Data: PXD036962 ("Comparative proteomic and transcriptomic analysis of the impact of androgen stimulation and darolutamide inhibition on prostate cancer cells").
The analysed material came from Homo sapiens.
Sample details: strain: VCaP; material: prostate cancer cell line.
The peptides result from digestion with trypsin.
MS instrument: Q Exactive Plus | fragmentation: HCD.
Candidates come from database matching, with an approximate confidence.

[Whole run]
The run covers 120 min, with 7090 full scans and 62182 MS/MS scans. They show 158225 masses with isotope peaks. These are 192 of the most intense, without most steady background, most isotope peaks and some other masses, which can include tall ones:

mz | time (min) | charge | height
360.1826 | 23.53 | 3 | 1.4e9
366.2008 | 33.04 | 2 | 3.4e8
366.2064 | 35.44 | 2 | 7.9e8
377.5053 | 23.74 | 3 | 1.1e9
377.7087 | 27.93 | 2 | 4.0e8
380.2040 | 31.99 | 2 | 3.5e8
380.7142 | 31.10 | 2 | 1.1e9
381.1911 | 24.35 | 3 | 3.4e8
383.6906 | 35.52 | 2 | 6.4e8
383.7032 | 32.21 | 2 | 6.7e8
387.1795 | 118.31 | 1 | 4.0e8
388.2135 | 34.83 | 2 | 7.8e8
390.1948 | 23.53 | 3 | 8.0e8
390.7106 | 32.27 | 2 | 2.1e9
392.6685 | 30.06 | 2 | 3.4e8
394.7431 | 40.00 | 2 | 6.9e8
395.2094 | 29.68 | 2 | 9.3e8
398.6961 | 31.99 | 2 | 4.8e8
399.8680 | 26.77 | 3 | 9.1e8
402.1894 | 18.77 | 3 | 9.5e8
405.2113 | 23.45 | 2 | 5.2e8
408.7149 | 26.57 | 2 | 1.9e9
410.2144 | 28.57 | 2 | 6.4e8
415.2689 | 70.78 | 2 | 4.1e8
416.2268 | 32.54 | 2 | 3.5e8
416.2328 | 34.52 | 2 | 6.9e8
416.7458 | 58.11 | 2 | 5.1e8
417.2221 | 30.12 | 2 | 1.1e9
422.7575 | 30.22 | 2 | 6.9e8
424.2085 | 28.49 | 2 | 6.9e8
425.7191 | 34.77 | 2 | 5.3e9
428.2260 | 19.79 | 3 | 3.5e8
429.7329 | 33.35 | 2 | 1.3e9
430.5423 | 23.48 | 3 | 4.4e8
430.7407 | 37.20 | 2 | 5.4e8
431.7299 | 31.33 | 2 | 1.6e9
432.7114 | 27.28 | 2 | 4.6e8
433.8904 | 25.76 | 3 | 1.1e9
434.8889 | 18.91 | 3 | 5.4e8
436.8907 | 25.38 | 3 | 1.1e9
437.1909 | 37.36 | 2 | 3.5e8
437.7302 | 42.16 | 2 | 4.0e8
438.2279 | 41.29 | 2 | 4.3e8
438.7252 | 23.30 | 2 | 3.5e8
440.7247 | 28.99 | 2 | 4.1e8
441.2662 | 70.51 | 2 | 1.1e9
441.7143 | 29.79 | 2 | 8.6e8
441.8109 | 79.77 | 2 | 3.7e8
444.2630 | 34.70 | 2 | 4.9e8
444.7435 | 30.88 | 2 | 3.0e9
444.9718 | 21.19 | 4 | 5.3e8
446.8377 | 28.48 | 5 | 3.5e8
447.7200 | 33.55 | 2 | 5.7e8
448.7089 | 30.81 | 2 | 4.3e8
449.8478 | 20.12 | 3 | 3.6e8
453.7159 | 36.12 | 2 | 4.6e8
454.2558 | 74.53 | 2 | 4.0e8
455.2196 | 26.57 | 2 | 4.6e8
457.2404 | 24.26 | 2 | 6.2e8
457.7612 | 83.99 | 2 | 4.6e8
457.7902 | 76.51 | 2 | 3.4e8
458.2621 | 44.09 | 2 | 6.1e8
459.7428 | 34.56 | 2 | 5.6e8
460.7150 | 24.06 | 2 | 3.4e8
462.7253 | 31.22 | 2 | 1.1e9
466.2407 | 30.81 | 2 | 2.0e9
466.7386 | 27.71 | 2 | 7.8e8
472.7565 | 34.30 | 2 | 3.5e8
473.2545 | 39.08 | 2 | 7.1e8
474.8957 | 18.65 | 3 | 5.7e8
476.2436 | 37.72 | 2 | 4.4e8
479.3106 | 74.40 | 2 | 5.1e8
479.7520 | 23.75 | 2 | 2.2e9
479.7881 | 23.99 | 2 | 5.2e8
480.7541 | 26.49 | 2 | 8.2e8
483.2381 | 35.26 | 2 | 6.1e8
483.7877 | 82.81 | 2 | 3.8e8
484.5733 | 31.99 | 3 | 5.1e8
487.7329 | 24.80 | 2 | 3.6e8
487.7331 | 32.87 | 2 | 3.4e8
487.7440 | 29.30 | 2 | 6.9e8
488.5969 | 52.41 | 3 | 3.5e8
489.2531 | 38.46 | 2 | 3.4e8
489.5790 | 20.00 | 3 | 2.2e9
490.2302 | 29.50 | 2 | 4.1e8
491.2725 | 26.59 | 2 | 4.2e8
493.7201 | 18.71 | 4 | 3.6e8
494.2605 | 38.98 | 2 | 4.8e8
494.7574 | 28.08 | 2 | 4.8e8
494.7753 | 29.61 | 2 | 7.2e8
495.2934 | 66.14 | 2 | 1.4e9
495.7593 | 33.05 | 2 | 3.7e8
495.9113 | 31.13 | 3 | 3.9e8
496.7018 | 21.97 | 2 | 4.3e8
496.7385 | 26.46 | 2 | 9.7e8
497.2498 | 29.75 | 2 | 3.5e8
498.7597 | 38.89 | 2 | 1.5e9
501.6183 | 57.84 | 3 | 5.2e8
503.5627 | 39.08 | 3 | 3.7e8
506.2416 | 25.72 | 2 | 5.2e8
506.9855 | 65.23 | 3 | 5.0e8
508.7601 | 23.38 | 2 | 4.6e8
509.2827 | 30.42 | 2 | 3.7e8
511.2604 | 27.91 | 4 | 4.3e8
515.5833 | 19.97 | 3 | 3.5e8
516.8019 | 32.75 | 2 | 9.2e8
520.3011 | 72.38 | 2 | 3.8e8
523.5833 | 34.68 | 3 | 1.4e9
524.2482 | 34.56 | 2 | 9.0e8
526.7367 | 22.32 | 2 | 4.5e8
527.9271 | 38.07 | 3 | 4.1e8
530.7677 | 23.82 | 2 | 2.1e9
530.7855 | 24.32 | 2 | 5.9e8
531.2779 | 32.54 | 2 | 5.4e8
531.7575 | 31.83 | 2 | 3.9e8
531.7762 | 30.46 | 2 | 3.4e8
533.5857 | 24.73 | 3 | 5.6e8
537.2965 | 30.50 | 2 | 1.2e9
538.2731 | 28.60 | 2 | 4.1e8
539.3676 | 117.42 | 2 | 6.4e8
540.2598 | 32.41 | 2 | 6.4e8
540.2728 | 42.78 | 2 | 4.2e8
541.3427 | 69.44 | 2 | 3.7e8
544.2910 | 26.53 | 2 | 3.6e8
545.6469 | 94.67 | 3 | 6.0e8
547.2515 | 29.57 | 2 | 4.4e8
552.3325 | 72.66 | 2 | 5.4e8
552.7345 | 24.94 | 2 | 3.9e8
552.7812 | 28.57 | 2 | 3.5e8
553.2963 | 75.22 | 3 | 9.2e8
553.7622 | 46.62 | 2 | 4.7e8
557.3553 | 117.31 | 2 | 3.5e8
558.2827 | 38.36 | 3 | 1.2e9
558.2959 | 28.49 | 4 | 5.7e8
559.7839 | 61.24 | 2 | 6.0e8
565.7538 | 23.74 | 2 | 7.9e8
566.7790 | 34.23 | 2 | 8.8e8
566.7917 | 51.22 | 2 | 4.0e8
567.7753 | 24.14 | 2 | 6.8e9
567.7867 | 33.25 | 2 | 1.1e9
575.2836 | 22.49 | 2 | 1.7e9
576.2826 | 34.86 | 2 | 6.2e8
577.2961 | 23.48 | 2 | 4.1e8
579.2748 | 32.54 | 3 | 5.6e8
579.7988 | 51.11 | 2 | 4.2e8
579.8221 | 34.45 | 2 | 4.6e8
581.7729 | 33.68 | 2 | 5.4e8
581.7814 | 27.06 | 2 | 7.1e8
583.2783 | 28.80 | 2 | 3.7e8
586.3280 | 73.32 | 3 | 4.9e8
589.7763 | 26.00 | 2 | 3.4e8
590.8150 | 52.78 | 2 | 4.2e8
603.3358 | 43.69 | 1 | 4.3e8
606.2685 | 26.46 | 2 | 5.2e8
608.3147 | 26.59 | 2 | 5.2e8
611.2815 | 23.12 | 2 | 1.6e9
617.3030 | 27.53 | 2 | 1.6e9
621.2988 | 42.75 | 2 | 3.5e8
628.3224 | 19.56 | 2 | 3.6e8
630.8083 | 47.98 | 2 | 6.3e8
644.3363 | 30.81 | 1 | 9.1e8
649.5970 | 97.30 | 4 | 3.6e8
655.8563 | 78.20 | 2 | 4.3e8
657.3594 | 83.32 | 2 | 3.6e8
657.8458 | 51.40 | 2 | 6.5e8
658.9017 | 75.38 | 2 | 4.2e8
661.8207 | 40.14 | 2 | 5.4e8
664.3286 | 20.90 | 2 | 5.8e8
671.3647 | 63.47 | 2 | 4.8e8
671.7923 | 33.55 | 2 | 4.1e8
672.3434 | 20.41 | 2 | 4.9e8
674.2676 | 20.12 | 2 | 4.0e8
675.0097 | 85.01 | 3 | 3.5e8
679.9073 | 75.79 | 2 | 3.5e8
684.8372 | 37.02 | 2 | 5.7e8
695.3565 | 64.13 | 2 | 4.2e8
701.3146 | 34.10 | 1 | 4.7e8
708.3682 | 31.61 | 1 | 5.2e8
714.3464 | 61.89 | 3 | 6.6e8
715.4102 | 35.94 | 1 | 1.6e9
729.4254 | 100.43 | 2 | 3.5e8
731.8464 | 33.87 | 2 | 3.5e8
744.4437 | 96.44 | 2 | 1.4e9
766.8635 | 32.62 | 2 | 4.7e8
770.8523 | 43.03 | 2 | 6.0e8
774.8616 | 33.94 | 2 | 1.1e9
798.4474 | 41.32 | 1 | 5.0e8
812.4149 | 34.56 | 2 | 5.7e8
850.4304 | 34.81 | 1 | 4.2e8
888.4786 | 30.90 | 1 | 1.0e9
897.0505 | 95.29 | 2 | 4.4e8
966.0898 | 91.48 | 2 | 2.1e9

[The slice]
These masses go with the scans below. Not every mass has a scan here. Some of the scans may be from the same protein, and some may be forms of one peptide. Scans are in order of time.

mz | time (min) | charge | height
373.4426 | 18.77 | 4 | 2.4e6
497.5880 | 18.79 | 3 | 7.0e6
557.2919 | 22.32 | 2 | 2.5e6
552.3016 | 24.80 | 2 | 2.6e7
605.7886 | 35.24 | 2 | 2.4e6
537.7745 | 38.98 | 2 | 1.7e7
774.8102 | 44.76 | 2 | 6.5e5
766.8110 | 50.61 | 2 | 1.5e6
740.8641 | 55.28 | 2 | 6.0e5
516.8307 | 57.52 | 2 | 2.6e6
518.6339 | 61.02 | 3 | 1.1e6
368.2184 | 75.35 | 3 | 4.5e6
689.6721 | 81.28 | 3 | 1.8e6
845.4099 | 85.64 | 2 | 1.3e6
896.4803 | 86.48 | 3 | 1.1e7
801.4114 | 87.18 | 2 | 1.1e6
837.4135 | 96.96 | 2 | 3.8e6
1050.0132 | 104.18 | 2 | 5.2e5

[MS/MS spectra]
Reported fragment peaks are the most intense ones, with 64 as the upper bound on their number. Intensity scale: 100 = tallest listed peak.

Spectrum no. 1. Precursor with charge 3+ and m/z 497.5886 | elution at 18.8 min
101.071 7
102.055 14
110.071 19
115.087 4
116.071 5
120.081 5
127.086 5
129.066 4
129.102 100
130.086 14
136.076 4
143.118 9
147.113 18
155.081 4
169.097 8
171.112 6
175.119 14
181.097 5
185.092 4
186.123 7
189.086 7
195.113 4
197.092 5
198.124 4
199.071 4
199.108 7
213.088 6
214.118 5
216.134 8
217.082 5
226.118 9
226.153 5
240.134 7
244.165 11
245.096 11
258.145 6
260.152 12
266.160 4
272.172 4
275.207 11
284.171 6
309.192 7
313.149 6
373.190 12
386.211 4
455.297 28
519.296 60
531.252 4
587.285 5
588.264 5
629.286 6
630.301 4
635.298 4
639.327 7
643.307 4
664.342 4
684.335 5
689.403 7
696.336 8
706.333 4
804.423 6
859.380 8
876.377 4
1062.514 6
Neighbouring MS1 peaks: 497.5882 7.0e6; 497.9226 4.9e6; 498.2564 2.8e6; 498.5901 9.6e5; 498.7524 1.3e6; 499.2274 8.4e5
Peak labels: y1+ +K at 147.113 | y2+ +K at 275.207 | y4+ +PM[+15.9949] at 519.296 | y4++ at 260.152 | y6+ +GI at 689.403 | y7+ +N[+0.9840] at 804.423 | y9+ +EE at 1062.514 | y11++ +SK at 639.327 | b2+ +VN at 214.118 | b8+ at 859.380 | y1-H2O+ at 129.102 | y1-NH3+ at 130.086 | y4-CH4SO+ at 455.297 | b2-NH3+ at 197.092 | a2+ at 186.123 | int. PM[+15.9949]K at 373.190 | immonium E at 102.055
Proposed peptides:
- VNSKEEN[+0.9840]GIPM[+15.9949]KK - 98%

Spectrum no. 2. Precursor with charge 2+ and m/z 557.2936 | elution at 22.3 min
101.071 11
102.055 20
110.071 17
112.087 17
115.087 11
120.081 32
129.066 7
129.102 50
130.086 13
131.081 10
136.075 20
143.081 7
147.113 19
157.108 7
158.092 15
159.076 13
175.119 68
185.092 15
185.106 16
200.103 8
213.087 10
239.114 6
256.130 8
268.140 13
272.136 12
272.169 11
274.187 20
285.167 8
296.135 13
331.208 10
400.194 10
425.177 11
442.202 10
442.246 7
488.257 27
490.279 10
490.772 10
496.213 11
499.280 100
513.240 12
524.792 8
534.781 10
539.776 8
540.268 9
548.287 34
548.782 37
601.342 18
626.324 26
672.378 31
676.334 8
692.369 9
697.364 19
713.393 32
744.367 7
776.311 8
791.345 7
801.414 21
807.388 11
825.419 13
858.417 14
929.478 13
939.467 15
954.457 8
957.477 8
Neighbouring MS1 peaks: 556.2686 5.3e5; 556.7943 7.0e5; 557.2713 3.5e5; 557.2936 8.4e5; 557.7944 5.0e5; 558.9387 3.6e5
Peak labels: y1+ +R at 175.119 | y4+ +AQN at 488.257 | y5+ +I at 601.342 | y6+ +A at 672.378 | y7+ +E at 801.414 | y8+ +Q at 929.478 | b1+ +[+27.9949]-R at 185.106 | b3+ +QE at 442.202 | b4+ +A at 513.240 | b5+ +I at 626.324 | b6+ +A at 697.364 | b7+ +Q at 825.419 | b8+ +N at 939.467 | y1-NH3+ at 158.092 | y2-NH3+ at 272.136 | y3-NH3+ at 400.194 | b2-NH3+ at 296.135 | b3-NH3+ at 425.177 | b4-NH3+ at 496.213 | a1+ at 157.108 | a2+ at 285.167 | p-H2O++ at 548.287 | p-NH3++ at 548.782 | int. AQ at 200.103 | immonium Q at 101.071 | immonium E at 102.055 | immonium R-NH3 at 112.087
Proposed peptides:
- [+27.9949]-RQEAIAQNR - 85%

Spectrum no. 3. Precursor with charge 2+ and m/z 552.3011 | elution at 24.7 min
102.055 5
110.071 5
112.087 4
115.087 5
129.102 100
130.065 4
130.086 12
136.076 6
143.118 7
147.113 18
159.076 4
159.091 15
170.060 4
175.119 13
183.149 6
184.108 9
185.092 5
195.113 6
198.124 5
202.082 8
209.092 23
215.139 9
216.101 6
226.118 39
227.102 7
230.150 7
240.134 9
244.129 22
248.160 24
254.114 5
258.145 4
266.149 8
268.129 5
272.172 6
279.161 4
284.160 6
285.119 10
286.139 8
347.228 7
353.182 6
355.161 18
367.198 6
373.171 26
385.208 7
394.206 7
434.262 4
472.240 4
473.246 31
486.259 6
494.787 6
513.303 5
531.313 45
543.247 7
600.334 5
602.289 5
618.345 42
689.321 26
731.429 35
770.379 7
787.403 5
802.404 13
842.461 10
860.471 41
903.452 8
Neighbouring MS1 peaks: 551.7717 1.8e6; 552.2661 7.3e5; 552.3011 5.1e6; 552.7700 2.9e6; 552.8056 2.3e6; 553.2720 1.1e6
Peak labels: y1+ +K at 147.113 | y2+ +T at 248.160 | y3+ +V at 347.228 | y4+ +S at 434.262 | y5+ +P at 531.313 | y6+ +S at 618.345 | y7+ +I at 731.429 | y8+ +E at 860.471 | y9++ +K at 494.787 | b2+ +DK at 244.129 | b3+ +E at 373.171 | b4+ +I at 486.259 | y1-H2O+ at 129.102 | y1-NH3+ at 130.086 | y2-H2O+ at 230.150 | y5-H2O+ at 513.303 | y6-H2O+ at 600.334 | y8-H2O+ at 842.461 | b2-H2O+ at 226.118 | b2-NH3+ at 227.102 | b3-H2O+ at 355.161 | int. SP at 185.092 | int. KE-H2O at 240.134 | int. KE at 258.145 | int. PSV-H2O at 266.149 | int. PSV at 284.160 | int. ISPS at 385.208 | immonium E at 102.055
Proposed peptides:
- DKEISPSVTK - 99%

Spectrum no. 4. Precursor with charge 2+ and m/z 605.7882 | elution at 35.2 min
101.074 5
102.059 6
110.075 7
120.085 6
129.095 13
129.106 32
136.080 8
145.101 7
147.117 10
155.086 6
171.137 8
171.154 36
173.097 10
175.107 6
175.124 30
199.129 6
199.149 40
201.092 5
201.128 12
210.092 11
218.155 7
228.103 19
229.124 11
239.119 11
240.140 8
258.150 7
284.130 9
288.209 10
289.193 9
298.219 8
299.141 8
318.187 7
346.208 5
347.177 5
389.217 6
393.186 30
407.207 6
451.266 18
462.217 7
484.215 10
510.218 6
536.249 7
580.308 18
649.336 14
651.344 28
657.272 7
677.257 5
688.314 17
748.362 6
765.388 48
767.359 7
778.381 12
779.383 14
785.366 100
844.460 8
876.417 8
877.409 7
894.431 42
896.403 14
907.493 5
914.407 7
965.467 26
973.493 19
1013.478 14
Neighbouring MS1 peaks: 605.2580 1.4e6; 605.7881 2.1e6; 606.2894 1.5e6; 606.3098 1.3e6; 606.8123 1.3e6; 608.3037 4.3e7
Peak labels: y3+ +YLR at 451.266 | y4+ +E at 580.308 | y5+ +A at 651.344 | y6+ +N at 765.388 | y7+ +E at 894.431 | y8+ +A at 965.467 | y6-NH3+ at 748.362 | y7-H2O+ at 876.417 | y7-NH3+ at 877.409
Proposed peptides:
- GSTAENAEYLR - 99%

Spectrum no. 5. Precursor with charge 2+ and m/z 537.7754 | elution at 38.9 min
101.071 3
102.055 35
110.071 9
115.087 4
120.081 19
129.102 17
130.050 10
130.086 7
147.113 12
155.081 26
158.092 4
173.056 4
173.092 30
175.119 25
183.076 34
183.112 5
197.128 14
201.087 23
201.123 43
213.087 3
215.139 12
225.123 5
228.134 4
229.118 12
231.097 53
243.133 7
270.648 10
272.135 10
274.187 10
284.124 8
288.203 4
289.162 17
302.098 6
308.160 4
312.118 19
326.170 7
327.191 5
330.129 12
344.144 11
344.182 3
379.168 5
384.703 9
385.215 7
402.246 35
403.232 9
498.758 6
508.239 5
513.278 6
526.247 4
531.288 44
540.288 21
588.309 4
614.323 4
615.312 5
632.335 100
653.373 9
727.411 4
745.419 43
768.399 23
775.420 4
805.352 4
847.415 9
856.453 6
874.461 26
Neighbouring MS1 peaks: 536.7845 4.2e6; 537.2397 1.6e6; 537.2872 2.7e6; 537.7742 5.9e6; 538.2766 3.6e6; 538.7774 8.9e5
Peak labels: y1+ +R at 175.119 | y2+ +N at 289.162 | y3+ +I at 402.246 | y4+ +E at 531.288 | y5+ +T at 632.335 | y6+ +L at 745.419 | y7+ +E at 874.461 | b2+ +EA at 201.087 | b3+ +E at 330.129 | y1-NH3+ at 158.092 | y2-NH3+ at 272.135 | y3-NH3+ at 385.215 | y4-H2O+ at 513.278 | y5-H2O+ at 614.323 | y5-NH3+ at 615.312 | y5-NH3++ at 308.160 | y6-H2O+ at 727.411 | y7-H2O+ at 856.453 | b2-H2O+ at 183.076 | b3-H2O+ at 312.118 | b5-H2O+ at 526.247 | a1+ at 102.055 | a2+ at 173.092 | int. LT-H2O at 197.128 | int. TE-H2O at 213.087 | int. LT at 215.139 | int. EL-H2O at 225.123 | int. IN at 228.134 | int. TE at 231.097 | int. EL at 243.133 | int. ELT-H2O at 326.170 | int. ELT at 344.182
Proposed peptides:
- EAELTEINR - 99%

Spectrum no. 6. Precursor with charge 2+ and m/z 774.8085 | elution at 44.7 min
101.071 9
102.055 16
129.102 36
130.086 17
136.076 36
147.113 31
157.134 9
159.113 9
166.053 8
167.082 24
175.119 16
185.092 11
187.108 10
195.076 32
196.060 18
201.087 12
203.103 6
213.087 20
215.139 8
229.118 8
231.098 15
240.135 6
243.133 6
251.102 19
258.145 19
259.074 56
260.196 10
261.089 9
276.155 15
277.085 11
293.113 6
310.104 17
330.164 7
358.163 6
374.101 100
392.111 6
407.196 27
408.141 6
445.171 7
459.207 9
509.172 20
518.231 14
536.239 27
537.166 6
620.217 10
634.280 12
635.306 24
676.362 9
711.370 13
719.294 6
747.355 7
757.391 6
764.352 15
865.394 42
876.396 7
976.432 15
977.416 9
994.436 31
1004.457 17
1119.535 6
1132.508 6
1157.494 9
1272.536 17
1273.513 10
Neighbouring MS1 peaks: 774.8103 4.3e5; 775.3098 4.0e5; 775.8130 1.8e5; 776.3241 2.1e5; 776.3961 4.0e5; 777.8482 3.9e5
Peak labels: y1+ +K at 147.113 | y2+ +E at 276.155 | y3+ +M at 407.196 | y4+ +E at 536.239 | y5+ +V at 635.306 | y6+ +E at 764.352 | y7+ +T at 865.394 | y8+ +E at 994.436 | y9+ +Y at 1157.494 | y10+ +D at 1272.536 | b2+ +EM[+15.9949] at 277.085 | b3+ +D at 392.111 | y1-H2O+ at 129.102 | y1-NH3+ at 130.086 | y2-H2O+ at 258.145 | y4-H2O+ at 518.231 | y8-H2O+ at 976.432 | y8-NH3+ at 977.416 | b2-CH4SO+ at 213.087 | b2-H2O+ at 259.074 | b3-H2O+ at 374.101 | b4-H2O+ at 537.166 | b5-CH4SO+ at 620.217 | a1+ at 102.055 | int. ET-CO at 203.103 | int. EV at 229.118 | int. ET at 231.098 | int. EM at 261.089 | int. YE at 293.113 | int. TEV at 330.164 | int. EVE at 358.163 | int. DYE at 408.141 | int. ETEV at 459.207 | immonium Y at 136.076
Proposed peptides:
- EM[+15.9949]DYETEVEMEK - 99%

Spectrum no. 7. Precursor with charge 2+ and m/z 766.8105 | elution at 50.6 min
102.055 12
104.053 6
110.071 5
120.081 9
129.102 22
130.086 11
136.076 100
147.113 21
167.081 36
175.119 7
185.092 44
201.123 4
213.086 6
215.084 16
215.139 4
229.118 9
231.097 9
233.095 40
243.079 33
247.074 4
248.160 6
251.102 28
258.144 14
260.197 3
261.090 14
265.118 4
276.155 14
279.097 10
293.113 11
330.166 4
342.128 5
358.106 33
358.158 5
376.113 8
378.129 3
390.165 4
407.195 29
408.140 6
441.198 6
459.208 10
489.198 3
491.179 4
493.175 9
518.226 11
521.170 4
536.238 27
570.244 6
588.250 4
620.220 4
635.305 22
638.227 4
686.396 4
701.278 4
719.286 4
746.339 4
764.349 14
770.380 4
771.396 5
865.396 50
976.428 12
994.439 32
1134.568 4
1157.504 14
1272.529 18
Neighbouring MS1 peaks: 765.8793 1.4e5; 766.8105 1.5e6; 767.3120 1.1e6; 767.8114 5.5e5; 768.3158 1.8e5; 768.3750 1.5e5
Compared with scan 6, the neutral mass is about 16.00 Da lighter. Recurring here: scan 6's y3+, y4+, y5+, y6+, y7+, y8+, y9+ and y10+. Shifted by that mass: that scan's b2+ to 261.090, b3+ to 376.113.
Peak labels: y1+ +K at 147.113 | y2+ +E at 276.155 | y3+ +M at 407.195 | y4+ +E at 536.238 | y5+ +V at 635.305 | y6+ +E at 764.349 | y7+ +T at 865.396 | y8+ +E at 994.439 | y9+ +Y at 1157.504 | y10+ +D at 1272.529 | b2+ +EM at 261.090 | b3+ +D at 376.113 | y1-H2O+ at 129.102 | y1-NH3+ at 130.086 | y2-H2O+ at 258.144 | y3-NH3+ at 390.165 | y4-H2O+ at 518.226 | y6-H2O+ at 746.339 | y8-H2O+ at 976.428 | y9-H2O++ at 570.244 | b2-H2O+ at 243.079 | b3-H2O+ at 358.106 | b4-H2O+ at 521.170 | a1+ at 102.055 | a2+ at 233.095 | int. EV-CO at 201.123 | int. ET-H2O at 213.086 | int. EV at 229.118 | int. ET at 231.097 | int. MD at 247.074 | int. DY-CO at 251.102 | int. YE-CO at 265.118 | int. DY at 279.097 | int. YE at 293.113 | int. TEV at 330.166 | int. EVE at 358.158 | int. DYE at 408.140 | int. ETEV at 459.208 | int. EVEM at 489.198 | immonium M at 104.053 | immonium Y at 136.076
Proposed peptides:
- EMDYETEVEMEK - 99%

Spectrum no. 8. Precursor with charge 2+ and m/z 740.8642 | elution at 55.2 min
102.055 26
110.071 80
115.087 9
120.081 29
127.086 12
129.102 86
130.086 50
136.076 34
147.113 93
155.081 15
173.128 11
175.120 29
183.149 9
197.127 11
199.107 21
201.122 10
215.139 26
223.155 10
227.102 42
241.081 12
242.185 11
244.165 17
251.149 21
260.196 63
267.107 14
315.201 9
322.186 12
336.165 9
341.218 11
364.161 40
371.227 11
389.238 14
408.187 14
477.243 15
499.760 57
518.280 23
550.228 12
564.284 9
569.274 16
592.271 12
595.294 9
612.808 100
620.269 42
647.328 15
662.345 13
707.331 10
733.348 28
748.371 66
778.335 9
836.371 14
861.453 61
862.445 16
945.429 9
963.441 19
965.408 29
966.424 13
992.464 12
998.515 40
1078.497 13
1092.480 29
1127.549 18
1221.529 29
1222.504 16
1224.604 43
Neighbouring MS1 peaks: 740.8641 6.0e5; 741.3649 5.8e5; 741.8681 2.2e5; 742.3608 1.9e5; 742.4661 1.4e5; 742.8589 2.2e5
Peak labels: y1+ +K at 147.113 | y2+ +L at 260.196 | y3+ +E at 389.238 | y4+ +E at 518.280 | y5+ +E at 647.328 | y6+ +T at 748.371 | y7+ +I at 861.453 | y8+ +H at 998.515 | y8++ at 499.760 | y9+ +E at 1127.549 | y9++ at 564.284 | y10+ +P at 1224.604 | y10++ at 612.808 | y11++ +V at 662.345 | b5+ at 620.269 | b6+ +I at 733.348 | b8+ +TE at 963.441 | b9+ +E at 1092.480 | b10+ +E at 1221.529 | y1-H2O+ at 129.102 | y1-NH3+ at 130.086 | y2-H2O+ at 242.185 | y3-H2O+ at 371.227 | b8-H2O+ at 945.429 | a5+ at 592.271 | int. VP at 197.127 | int. PE-CO at 199.107 | int. IT at 215.139 | int. HI-CO at 223.155 | int. PE at 227.102 | int. HI at 251.149 | int. EH at 267.107 | int. PEH at 364.161 | int. PEHI at 477.243 | int. PEHITE at 707.331 | immonium E at 102.055 | immonium H at 110.071
Proposed peptides:
- [+27.9949]-EVPEHITEEELK - 90%

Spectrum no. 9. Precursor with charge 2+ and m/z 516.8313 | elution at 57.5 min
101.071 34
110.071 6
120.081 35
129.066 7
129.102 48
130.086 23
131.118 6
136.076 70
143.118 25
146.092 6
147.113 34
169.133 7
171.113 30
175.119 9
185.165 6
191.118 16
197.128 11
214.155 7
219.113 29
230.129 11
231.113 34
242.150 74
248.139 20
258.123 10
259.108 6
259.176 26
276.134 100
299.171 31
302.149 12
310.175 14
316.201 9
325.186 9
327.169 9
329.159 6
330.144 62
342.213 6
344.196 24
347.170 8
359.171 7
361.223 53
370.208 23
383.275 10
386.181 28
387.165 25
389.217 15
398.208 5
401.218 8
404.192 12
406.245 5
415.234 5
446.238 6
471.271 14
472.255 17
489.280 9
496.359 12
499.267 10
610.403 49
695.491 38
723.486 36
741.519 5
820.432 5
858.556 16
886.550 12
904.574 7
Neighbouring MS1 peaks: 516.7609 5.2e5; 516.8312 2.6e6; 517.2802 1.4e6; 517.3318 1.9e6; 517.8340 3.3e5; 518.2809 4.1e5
Peak labels: y1+ +K at 147.113 | y2+ +Y at 310.175 | b3+ +RLL at 383.275 | b4+ +I at 496.359 | b5+ +N at 610.403 | b6+ +L at 723.486 | b7+ +Y at 886.550 | y1-H2O+ at 129.102 | y1-NH3+ at 130.086 | a6+ at 695.491 | a7+ at 858.556 | immonium Y at 136.076
Proposed peptides:
- RLLINLYK - 98%

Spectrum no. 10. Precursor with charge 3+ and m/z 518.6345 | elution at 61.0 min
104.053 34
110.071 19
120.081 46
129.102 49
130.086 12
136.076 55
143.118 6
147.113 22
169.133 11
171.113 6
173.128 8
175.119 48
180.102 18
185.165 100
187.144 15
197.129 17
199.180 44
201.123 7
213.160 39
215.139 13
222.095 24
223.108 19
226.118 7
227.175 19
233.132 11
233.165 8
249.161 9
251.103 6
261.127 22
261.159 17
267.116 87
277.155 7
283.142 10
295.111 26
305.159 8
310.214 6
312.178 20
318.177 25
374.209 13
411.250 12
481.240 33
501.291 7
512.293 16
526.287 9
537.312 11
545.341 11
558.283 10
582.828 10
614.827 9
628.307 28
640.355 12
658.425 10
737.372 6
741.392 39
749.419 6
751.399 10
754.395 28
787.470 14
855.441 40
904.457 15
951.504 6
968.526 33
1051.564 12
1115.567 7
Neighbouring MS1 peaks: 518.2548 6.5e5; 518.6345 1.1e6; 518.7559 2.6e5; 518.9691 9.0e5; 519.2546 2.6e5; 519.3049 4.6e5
Peak labels: y1+ +R at 175.119 | y2+ +H at 312.178 | y3+ +V at 411.250 | y4+ +T at 512.293 | y5+ +Q at 640.355 | y6+ +N at 754.395 | y7+ +T at 855.441 | y8+ +L at 968.526 | y9+ +M[+15.9949] at 1115.567 | y9++ at 558.283 | y10++ +L at 614.827 | b2+ +VI at 213.160 | y6-NH3+ at 737.372 | y8-NH3+ at 951.504 | y9-CH4SO+ at 1051.564 | y9-CH4SO++ at 526.287 | y10-CH4SO++ at 582.828 | a2+ at 185.165 | int. ILM[+15.9949] at 374.209 | immonium M at 104.053 | immonium H at 110.071
Proposed peptides:
- VIILM[+15.9949]LTNQTVHR - 99%

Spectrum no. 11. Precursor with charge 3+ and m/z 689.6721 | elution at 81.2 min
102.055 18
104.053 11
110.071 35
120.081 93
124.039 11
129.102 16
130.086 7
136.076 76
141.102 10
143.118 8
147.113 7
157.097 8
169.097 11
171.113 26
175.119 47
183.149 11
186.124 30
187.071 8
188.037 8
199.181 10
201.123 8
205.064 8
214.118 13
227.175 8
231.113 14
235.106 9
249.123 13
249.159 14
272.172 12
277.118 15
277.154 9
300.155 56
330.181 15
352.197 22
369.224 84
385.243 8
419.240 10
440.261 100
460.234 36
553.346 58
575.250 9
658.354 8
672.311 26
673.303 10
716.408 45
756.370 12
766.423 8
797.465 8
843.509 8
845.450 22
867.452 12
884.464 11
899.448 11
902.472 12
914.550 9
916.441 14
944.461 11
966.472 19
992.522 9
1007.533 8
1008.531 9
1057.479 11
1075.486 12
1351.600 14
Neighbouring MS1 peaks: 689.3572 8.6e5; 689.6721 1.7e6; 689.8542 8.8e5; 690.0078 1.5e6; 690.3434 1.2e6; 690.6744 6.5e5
Peak labels: y1+ +R at 175.119 | y2+ +P at 272.172 | y3+ +P at 369.224 | y4+ +A at 440.261 | y5+ +L at 553.346 | y6+ +Y at 716.408 | y7+ +E at 845.450 | y8+ +F at 992.522 | b2+ +GM[+15.9949] at 205.064 | b7+ at 756.370 | b10+ +TSM at 1075.486 | b12+ +FE at 1351.600 | y3-NH3+ at 352.197 | b10-H2O+ at 1057.479 | int. AP-CO at 141.102 | int. AP at 169.097 | int. LS at 201.123 | int. FE-CO at 249.123 | int. YL-CO at 249.159 | int. FE at 277.118 | int. YL at 277.154 | immonium E at 102.055 | immonium M at 104.053 | immonium H at 110.071 | immonium F at 120.081 | immonium Y at 136.076
Proposed peptides:
- GM[+15.9949]LSTHLTSMFEYLAPPR - 99%

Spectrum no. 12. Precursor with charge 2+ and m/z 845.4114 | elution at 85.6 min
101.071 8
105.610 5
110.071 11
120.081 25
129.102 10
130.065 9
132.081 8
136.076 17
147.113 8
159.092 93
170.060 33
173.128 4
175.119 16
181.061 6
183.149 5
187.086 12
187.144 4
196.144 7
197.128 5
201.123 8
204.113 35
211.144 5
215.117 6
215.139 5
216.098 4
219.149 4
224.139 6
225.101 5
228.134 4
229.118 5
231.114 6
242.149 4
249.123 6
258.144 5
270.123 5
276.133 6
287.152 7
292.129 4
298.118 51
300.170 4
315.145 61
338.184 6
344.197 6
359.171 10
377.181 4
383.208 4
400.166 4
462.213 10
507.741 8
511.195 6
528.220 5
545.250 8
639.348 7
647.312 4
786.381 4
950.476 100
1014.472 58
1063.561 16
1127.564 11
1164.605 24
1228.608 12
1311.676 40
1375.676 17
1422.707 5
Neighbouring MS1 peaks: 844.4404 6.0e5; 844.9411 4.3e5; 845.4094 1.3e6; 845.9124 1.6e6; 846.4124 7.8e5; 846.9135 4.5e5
Peak labels: y1+ +R at 175.119 | y2+ +Y at 338.184 | y5+ +STL at 639.348 | y6+ +M[+15.9949] at 786.381 | y8+ +PM at 1014.472 | y8++ at 507.741 | y9+ +L at 1127.564 | y10+ +T at 1228.608 | y11+ +F at 1375.676 | b2+ +WQ at 315.145 | b3+ +F at 462.213 | y8-CH4SO+ at 950.476 | y9-CH4SO+ at 1063.561 | y10-CH4SO+ at 1164.605 | y11-CH4SO+ at 1311.676 | b2-NH3+ at 298.118 | b4-H2O+ at 545.250 | a2+ at 287.152 | int. LP-CO at 183.149 | int. TL-CO at 187.144 | int. TL-H2O at 197.128 | int. LP at 211.144 | int. TL at 215.139 | int. FT-H2O at 231.114 | int. FT at 249.123 | int. QF at 276.133 | int. QFT-H2O at 359.171 | int. QFT at 377.181 | immonium Q at 101.071 | immonium F at 120.081 | immonium Y at 136.076 | immonium W at 159.092
Proposed peptides:
- WQFTLPMM[+15.9949]STLYR - 95%

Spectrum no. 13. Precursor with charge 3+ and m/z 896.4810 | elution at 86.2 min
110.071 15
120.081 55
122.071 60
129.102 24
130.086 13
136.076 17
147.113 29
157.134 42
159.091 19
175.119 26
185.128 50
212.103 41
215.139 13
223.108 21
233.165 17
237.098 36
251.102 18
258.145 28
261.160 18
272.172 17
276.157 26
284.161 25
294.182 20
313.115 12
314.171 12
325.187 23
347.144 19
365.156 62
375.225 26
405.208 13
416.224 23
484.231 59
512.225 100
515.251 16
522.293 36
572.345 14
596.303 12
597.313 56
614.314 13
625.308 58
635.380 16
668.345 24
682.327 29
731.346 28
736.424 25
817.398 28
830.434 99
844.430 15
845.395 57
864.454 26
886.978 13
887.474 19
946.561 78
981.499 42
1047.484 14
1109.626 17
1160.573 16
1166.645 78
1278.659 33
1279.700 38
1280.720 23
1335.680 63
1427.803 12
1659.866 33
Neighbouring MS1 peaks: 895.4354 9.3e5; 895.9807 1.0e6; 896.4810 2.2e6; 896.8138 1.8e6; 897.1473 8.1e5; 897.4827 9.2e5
Peak labels: y1+ +R at 175.119 | y2+ +P at 272.172 | y4+ +GS at 416.224 | y6+ +WE at 731.346 | y7+ +L at 844.430 | y8+ +H at 981.499 | y11+ +PSL at 1278.659 | y12+ +G at 1335.680 | y12++ at 668.345 | y15+ +PNI at 1659.866 | y15++ at 830.434 | y16++ +L at 886.978 | b2+ +IA at 185.128 | b3+ +E at 314.171 | b5+ +NS at 515.251 | b6+ +V at 614.314 | b6-H2O+ at 596.303 | a2+ at 157.134 | int. LPN at 325.187 | immonium H at 110.071 | immonium W at 159.091 | y16++ isotope at 887.474
Proposed peptides:
- IAENSVITSLPNIGPSLHLWEGSPR - 99%

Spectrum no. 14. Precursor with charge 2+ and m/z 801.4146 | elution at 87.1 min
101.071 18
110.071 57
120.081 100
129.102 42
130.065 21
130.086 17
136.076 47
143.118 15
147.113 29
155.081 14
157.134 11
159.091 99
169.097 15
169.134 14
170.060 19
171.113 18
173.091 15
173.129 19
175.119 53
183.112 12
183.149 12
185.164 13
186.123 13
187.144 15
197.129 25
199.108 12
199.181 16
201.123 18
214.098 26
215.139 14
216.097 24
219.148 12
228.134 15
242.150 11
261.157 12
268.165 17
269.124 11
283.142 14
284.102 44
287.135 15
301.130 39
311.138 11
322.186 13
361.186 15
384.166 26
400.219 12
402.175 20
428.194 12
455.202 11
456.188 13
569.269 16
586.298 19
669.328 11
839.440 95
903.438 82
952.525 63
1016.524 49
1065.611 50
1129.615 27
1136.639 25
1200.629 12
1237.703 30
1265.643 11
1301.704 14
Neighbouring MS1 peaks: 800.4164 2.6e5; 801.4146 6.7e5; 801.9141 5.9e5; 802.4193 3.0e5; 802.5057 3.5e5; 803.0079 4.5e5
Peak labels: y1+ +R at 175.119 | y2+ +F at 322.186 | y7+ at 903.438 | y9+ +LI at 1129.615 | y11+ +TA at 1301.704 | b2+ +WN at 301.130 | b3+ +T at 402.175 | b5+ +AL at 586.298 | b9+ at 1016.524 | y7-CH4SO+ at 839.440 | y8-CH4SO+ at 952.525 | y9-CH4SO+ at 1065.611 | y10-CH4SO+ at 1136.639 | b2-NH3+ at 284.102 | b3-H2O+ at 384.166 | b4-H2O+ at 455.202 | b4-NH3+ at 456.188 | b5-NH3+ at 569.269 | int. IG-CO at 143.118 | int. TA-H2O at 155.081 | int. IG at 171.113 | int. TA at 173.091 | int. NT at 216.097 | int. NTA-H2O at 269.124 | int. YF-CO at 283.142 | int. NTA at 287.135 | int. YF at 311.138 | int. NTAL at 400.219 | immonium F at 120.081 | immonium Y at 136.076 | immonium W at 159.091
Proposed peptides:
- WNTALIGLM[+15.9949]TYFR - 99%

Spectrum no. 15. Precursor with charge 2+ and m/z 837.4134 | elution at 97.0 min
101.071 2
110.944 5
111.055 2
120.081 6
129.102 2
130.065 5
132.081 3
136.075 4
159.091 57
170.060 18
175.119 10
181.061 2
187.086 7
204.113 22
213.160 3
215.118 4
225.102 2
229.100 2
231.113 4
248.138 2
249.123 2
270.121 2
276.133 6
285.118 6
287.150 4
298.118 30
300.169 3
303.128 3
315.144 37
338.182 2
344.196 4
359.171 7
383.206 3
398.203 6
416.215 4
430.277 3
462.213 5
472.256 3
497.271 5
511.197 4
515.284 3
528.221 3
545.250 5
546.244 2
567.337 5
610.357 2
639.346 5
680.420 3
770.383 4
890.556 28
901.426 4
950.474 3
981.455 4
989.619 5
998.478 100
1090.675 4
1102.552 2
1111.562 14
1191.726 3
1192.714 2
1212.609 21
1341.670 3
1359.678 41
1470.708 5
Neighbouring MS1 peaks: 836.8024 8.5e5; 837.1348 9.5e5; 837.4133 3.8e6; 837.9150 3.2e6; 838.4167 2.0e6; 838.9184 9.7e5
Relative to scan 12, this peptide measures about 16.00 Da lighter. Shared peaks include that scan's b2+, b3+, y1+, y2+ and y5+. Shifted by that mass: scan 12's y6+ to 770.383, y8+ to 998.478, y9+ to 1111.562, y10+ to 1212.609, y11+ to 1359.678.
Peak labels: y1+ +R at 175.119 | y2+ +Y at 338.182 | y5+ +STL at 639.346 | y6+ +M at 770.383 | y7+ +M at 901.426 | y8+ +P at 998.478 | y9+ +L at 1111.562 | y10+ +T at 1212.609 | y11+ +F at 1359.678 | b2+ +WQ at 315.144 | b3+ +F at 462.213 | y8-NH3+ at 981.455 | y11-H2O+ at 1341.670 | y12-NH3+ at 1470.708 | b2-NH3+ at 298.118 | b4-H2O+ at 545.250 | a2+ at 287.150 | int. PM at 229.100 | int. FT-H2O at 231.113 | int. QF-CO at 248.138 | int. FT at 249.123 | int. QF at 276.133 | immonium Q at 101.071 | immonium F at 120.081 | immonium Y at 136.075 | immonium W at 159.091
Proposed peptides:
- WQFTLPMMSTLYR - 99%

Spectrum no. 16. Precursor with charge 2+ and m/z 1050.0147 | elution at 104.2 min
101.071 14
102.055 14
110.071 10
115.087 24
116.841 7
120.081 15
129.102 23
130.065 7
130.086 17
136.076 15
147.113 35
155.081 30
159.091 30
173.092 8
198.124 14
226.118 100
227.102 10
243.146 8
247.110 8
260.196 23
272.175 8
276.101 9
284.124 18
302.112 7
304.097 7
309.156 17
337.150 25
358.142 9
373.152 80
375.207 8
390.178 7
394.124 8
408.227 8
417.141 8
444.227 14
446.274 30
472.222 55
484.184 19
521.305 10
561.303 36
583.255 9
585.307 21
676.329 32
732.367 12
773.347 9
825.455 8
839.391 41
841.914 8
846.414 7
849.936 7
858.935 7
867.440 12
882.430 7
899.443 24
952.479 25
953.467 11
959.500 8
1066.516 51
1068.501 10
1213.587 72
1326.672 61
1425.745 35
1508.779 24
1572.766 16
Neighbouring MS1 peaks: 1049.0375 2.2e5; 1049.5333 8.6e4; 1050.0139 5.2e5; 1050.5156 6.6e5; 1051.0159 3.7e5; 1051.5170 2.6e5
Peak labels: y1+ +K at 147.113 | y2+ +L at 260.196 | y3+ +W at 446.274 | y4+ +D at 561.303 | y5+ +D at 676.329 | y6+ +Y at 839.391 | y7+ +L at 952.479 | y8+ +N at 1066.516 | y9+ +F at 1213.587 | y10+ +L at 1326.672 | y11+ +V at 1425.745 | y12+ +M[+15.9949] at 1572.766 | y14++ +PQ at 899.443 | b2+ +AT at 173.092 | b7+ at 773.347 | y1-H2O+ at 129.102 | y1-NH3+ at 130.086 | y12-CH4SO+ at 1508.779 | y13-H2O++ at 841.914 | b2-H2O+ at 155.081 | b3-H2O+ at 284.124 | int. PQ-CO at 198.124 | int. PQ at 226.118 | int. EP at 227.102 | int. M[+15.9949]V at 247.110 | int. QM[+15.9949] at 276.101 | int. DW at 302.112 | int. PQM[+15.9949] at 373.152 | int. YDD at 394.124 | int. DDW at 417.141 | int. PQM[+15.9949]V at 472.222 | int. PQM[+15.9949]VL at 585.307 | immonium Q at 101.071 | immonium E at 102.055 | immonium F at 120.081 | immonium Y at 136.076 | immonium W at 159.091
Proposed peptides:
- ATEPQM[+15.9949]VLFNLYDDWLK - 99%

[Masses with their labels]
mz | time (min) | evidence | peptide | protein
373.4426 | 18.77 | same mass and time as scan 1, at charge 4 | VNSKEEN[+0.9840]GIPM[+15.9949]KK | PPA2
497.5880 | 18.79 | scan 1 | VNSKEEN[+0.9840]GIPM[+15.9949]KK | PPA2
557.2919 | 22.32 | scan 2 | [+27.9949]-RQEAIAQNR | PRPF8
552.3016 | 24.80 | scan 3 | DKEISPSVTK | RYBP
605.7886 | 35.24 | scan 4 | GSTAENAEYLR | EGFR
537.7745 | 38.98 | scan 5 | EAELTEINR | PLCB3
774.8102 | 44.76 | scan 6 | EM[+15.9949]DYETEVEMEK | NUP160
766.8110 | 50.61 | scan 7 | EMDYETEVEMEK | NUP160
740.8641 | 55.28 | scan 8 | [+27.9949]-EVPEHITEEELK | TRMT10C
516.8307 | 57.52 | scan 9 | RLLINLYK | NOL11
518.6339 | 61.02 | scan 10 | VIILM[+15.9949]LTNQTVHR | NUP160
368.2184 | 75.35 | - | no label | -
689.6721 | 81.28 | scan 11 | GM[+15.9949]LSTHLTSMFEYLAPPR | CDK9
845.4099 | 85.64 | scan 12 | WQFTLPMM[+15.9949]STLYR | PRPF8
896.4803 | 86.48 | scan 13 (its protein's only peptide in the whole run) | IAENSVITSLPNIGPSLHLWEGSPR | SON (rests on one peptide)
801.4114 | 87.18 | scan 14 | WNTALIGLM[+15.9949]TYFR | PRPF8
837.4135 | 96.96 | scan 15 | WQFTLPMMSTLYR | PRPF8
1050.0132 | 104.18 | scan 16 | ATEPQM[+15.9949]VLFNLYDDWLK | PRPF8

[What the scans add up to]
- Scans 2, 12, 14, 15 and 16: 4 peptides of Pre-mRNA-processing-splicing factor 8 (PRPF8, Q6P2Q9). These scans cover residues 228-240, 1263-1275, 1393-1401 and 1909-1925 of its 2335 residues.
- Scans 6, 7 and 10: 2 peptides of Nuclear pore complex protein Nup160 (NUP160, Q12769). These scans cover residues 151-163 and 678-689 of its 1436 residues.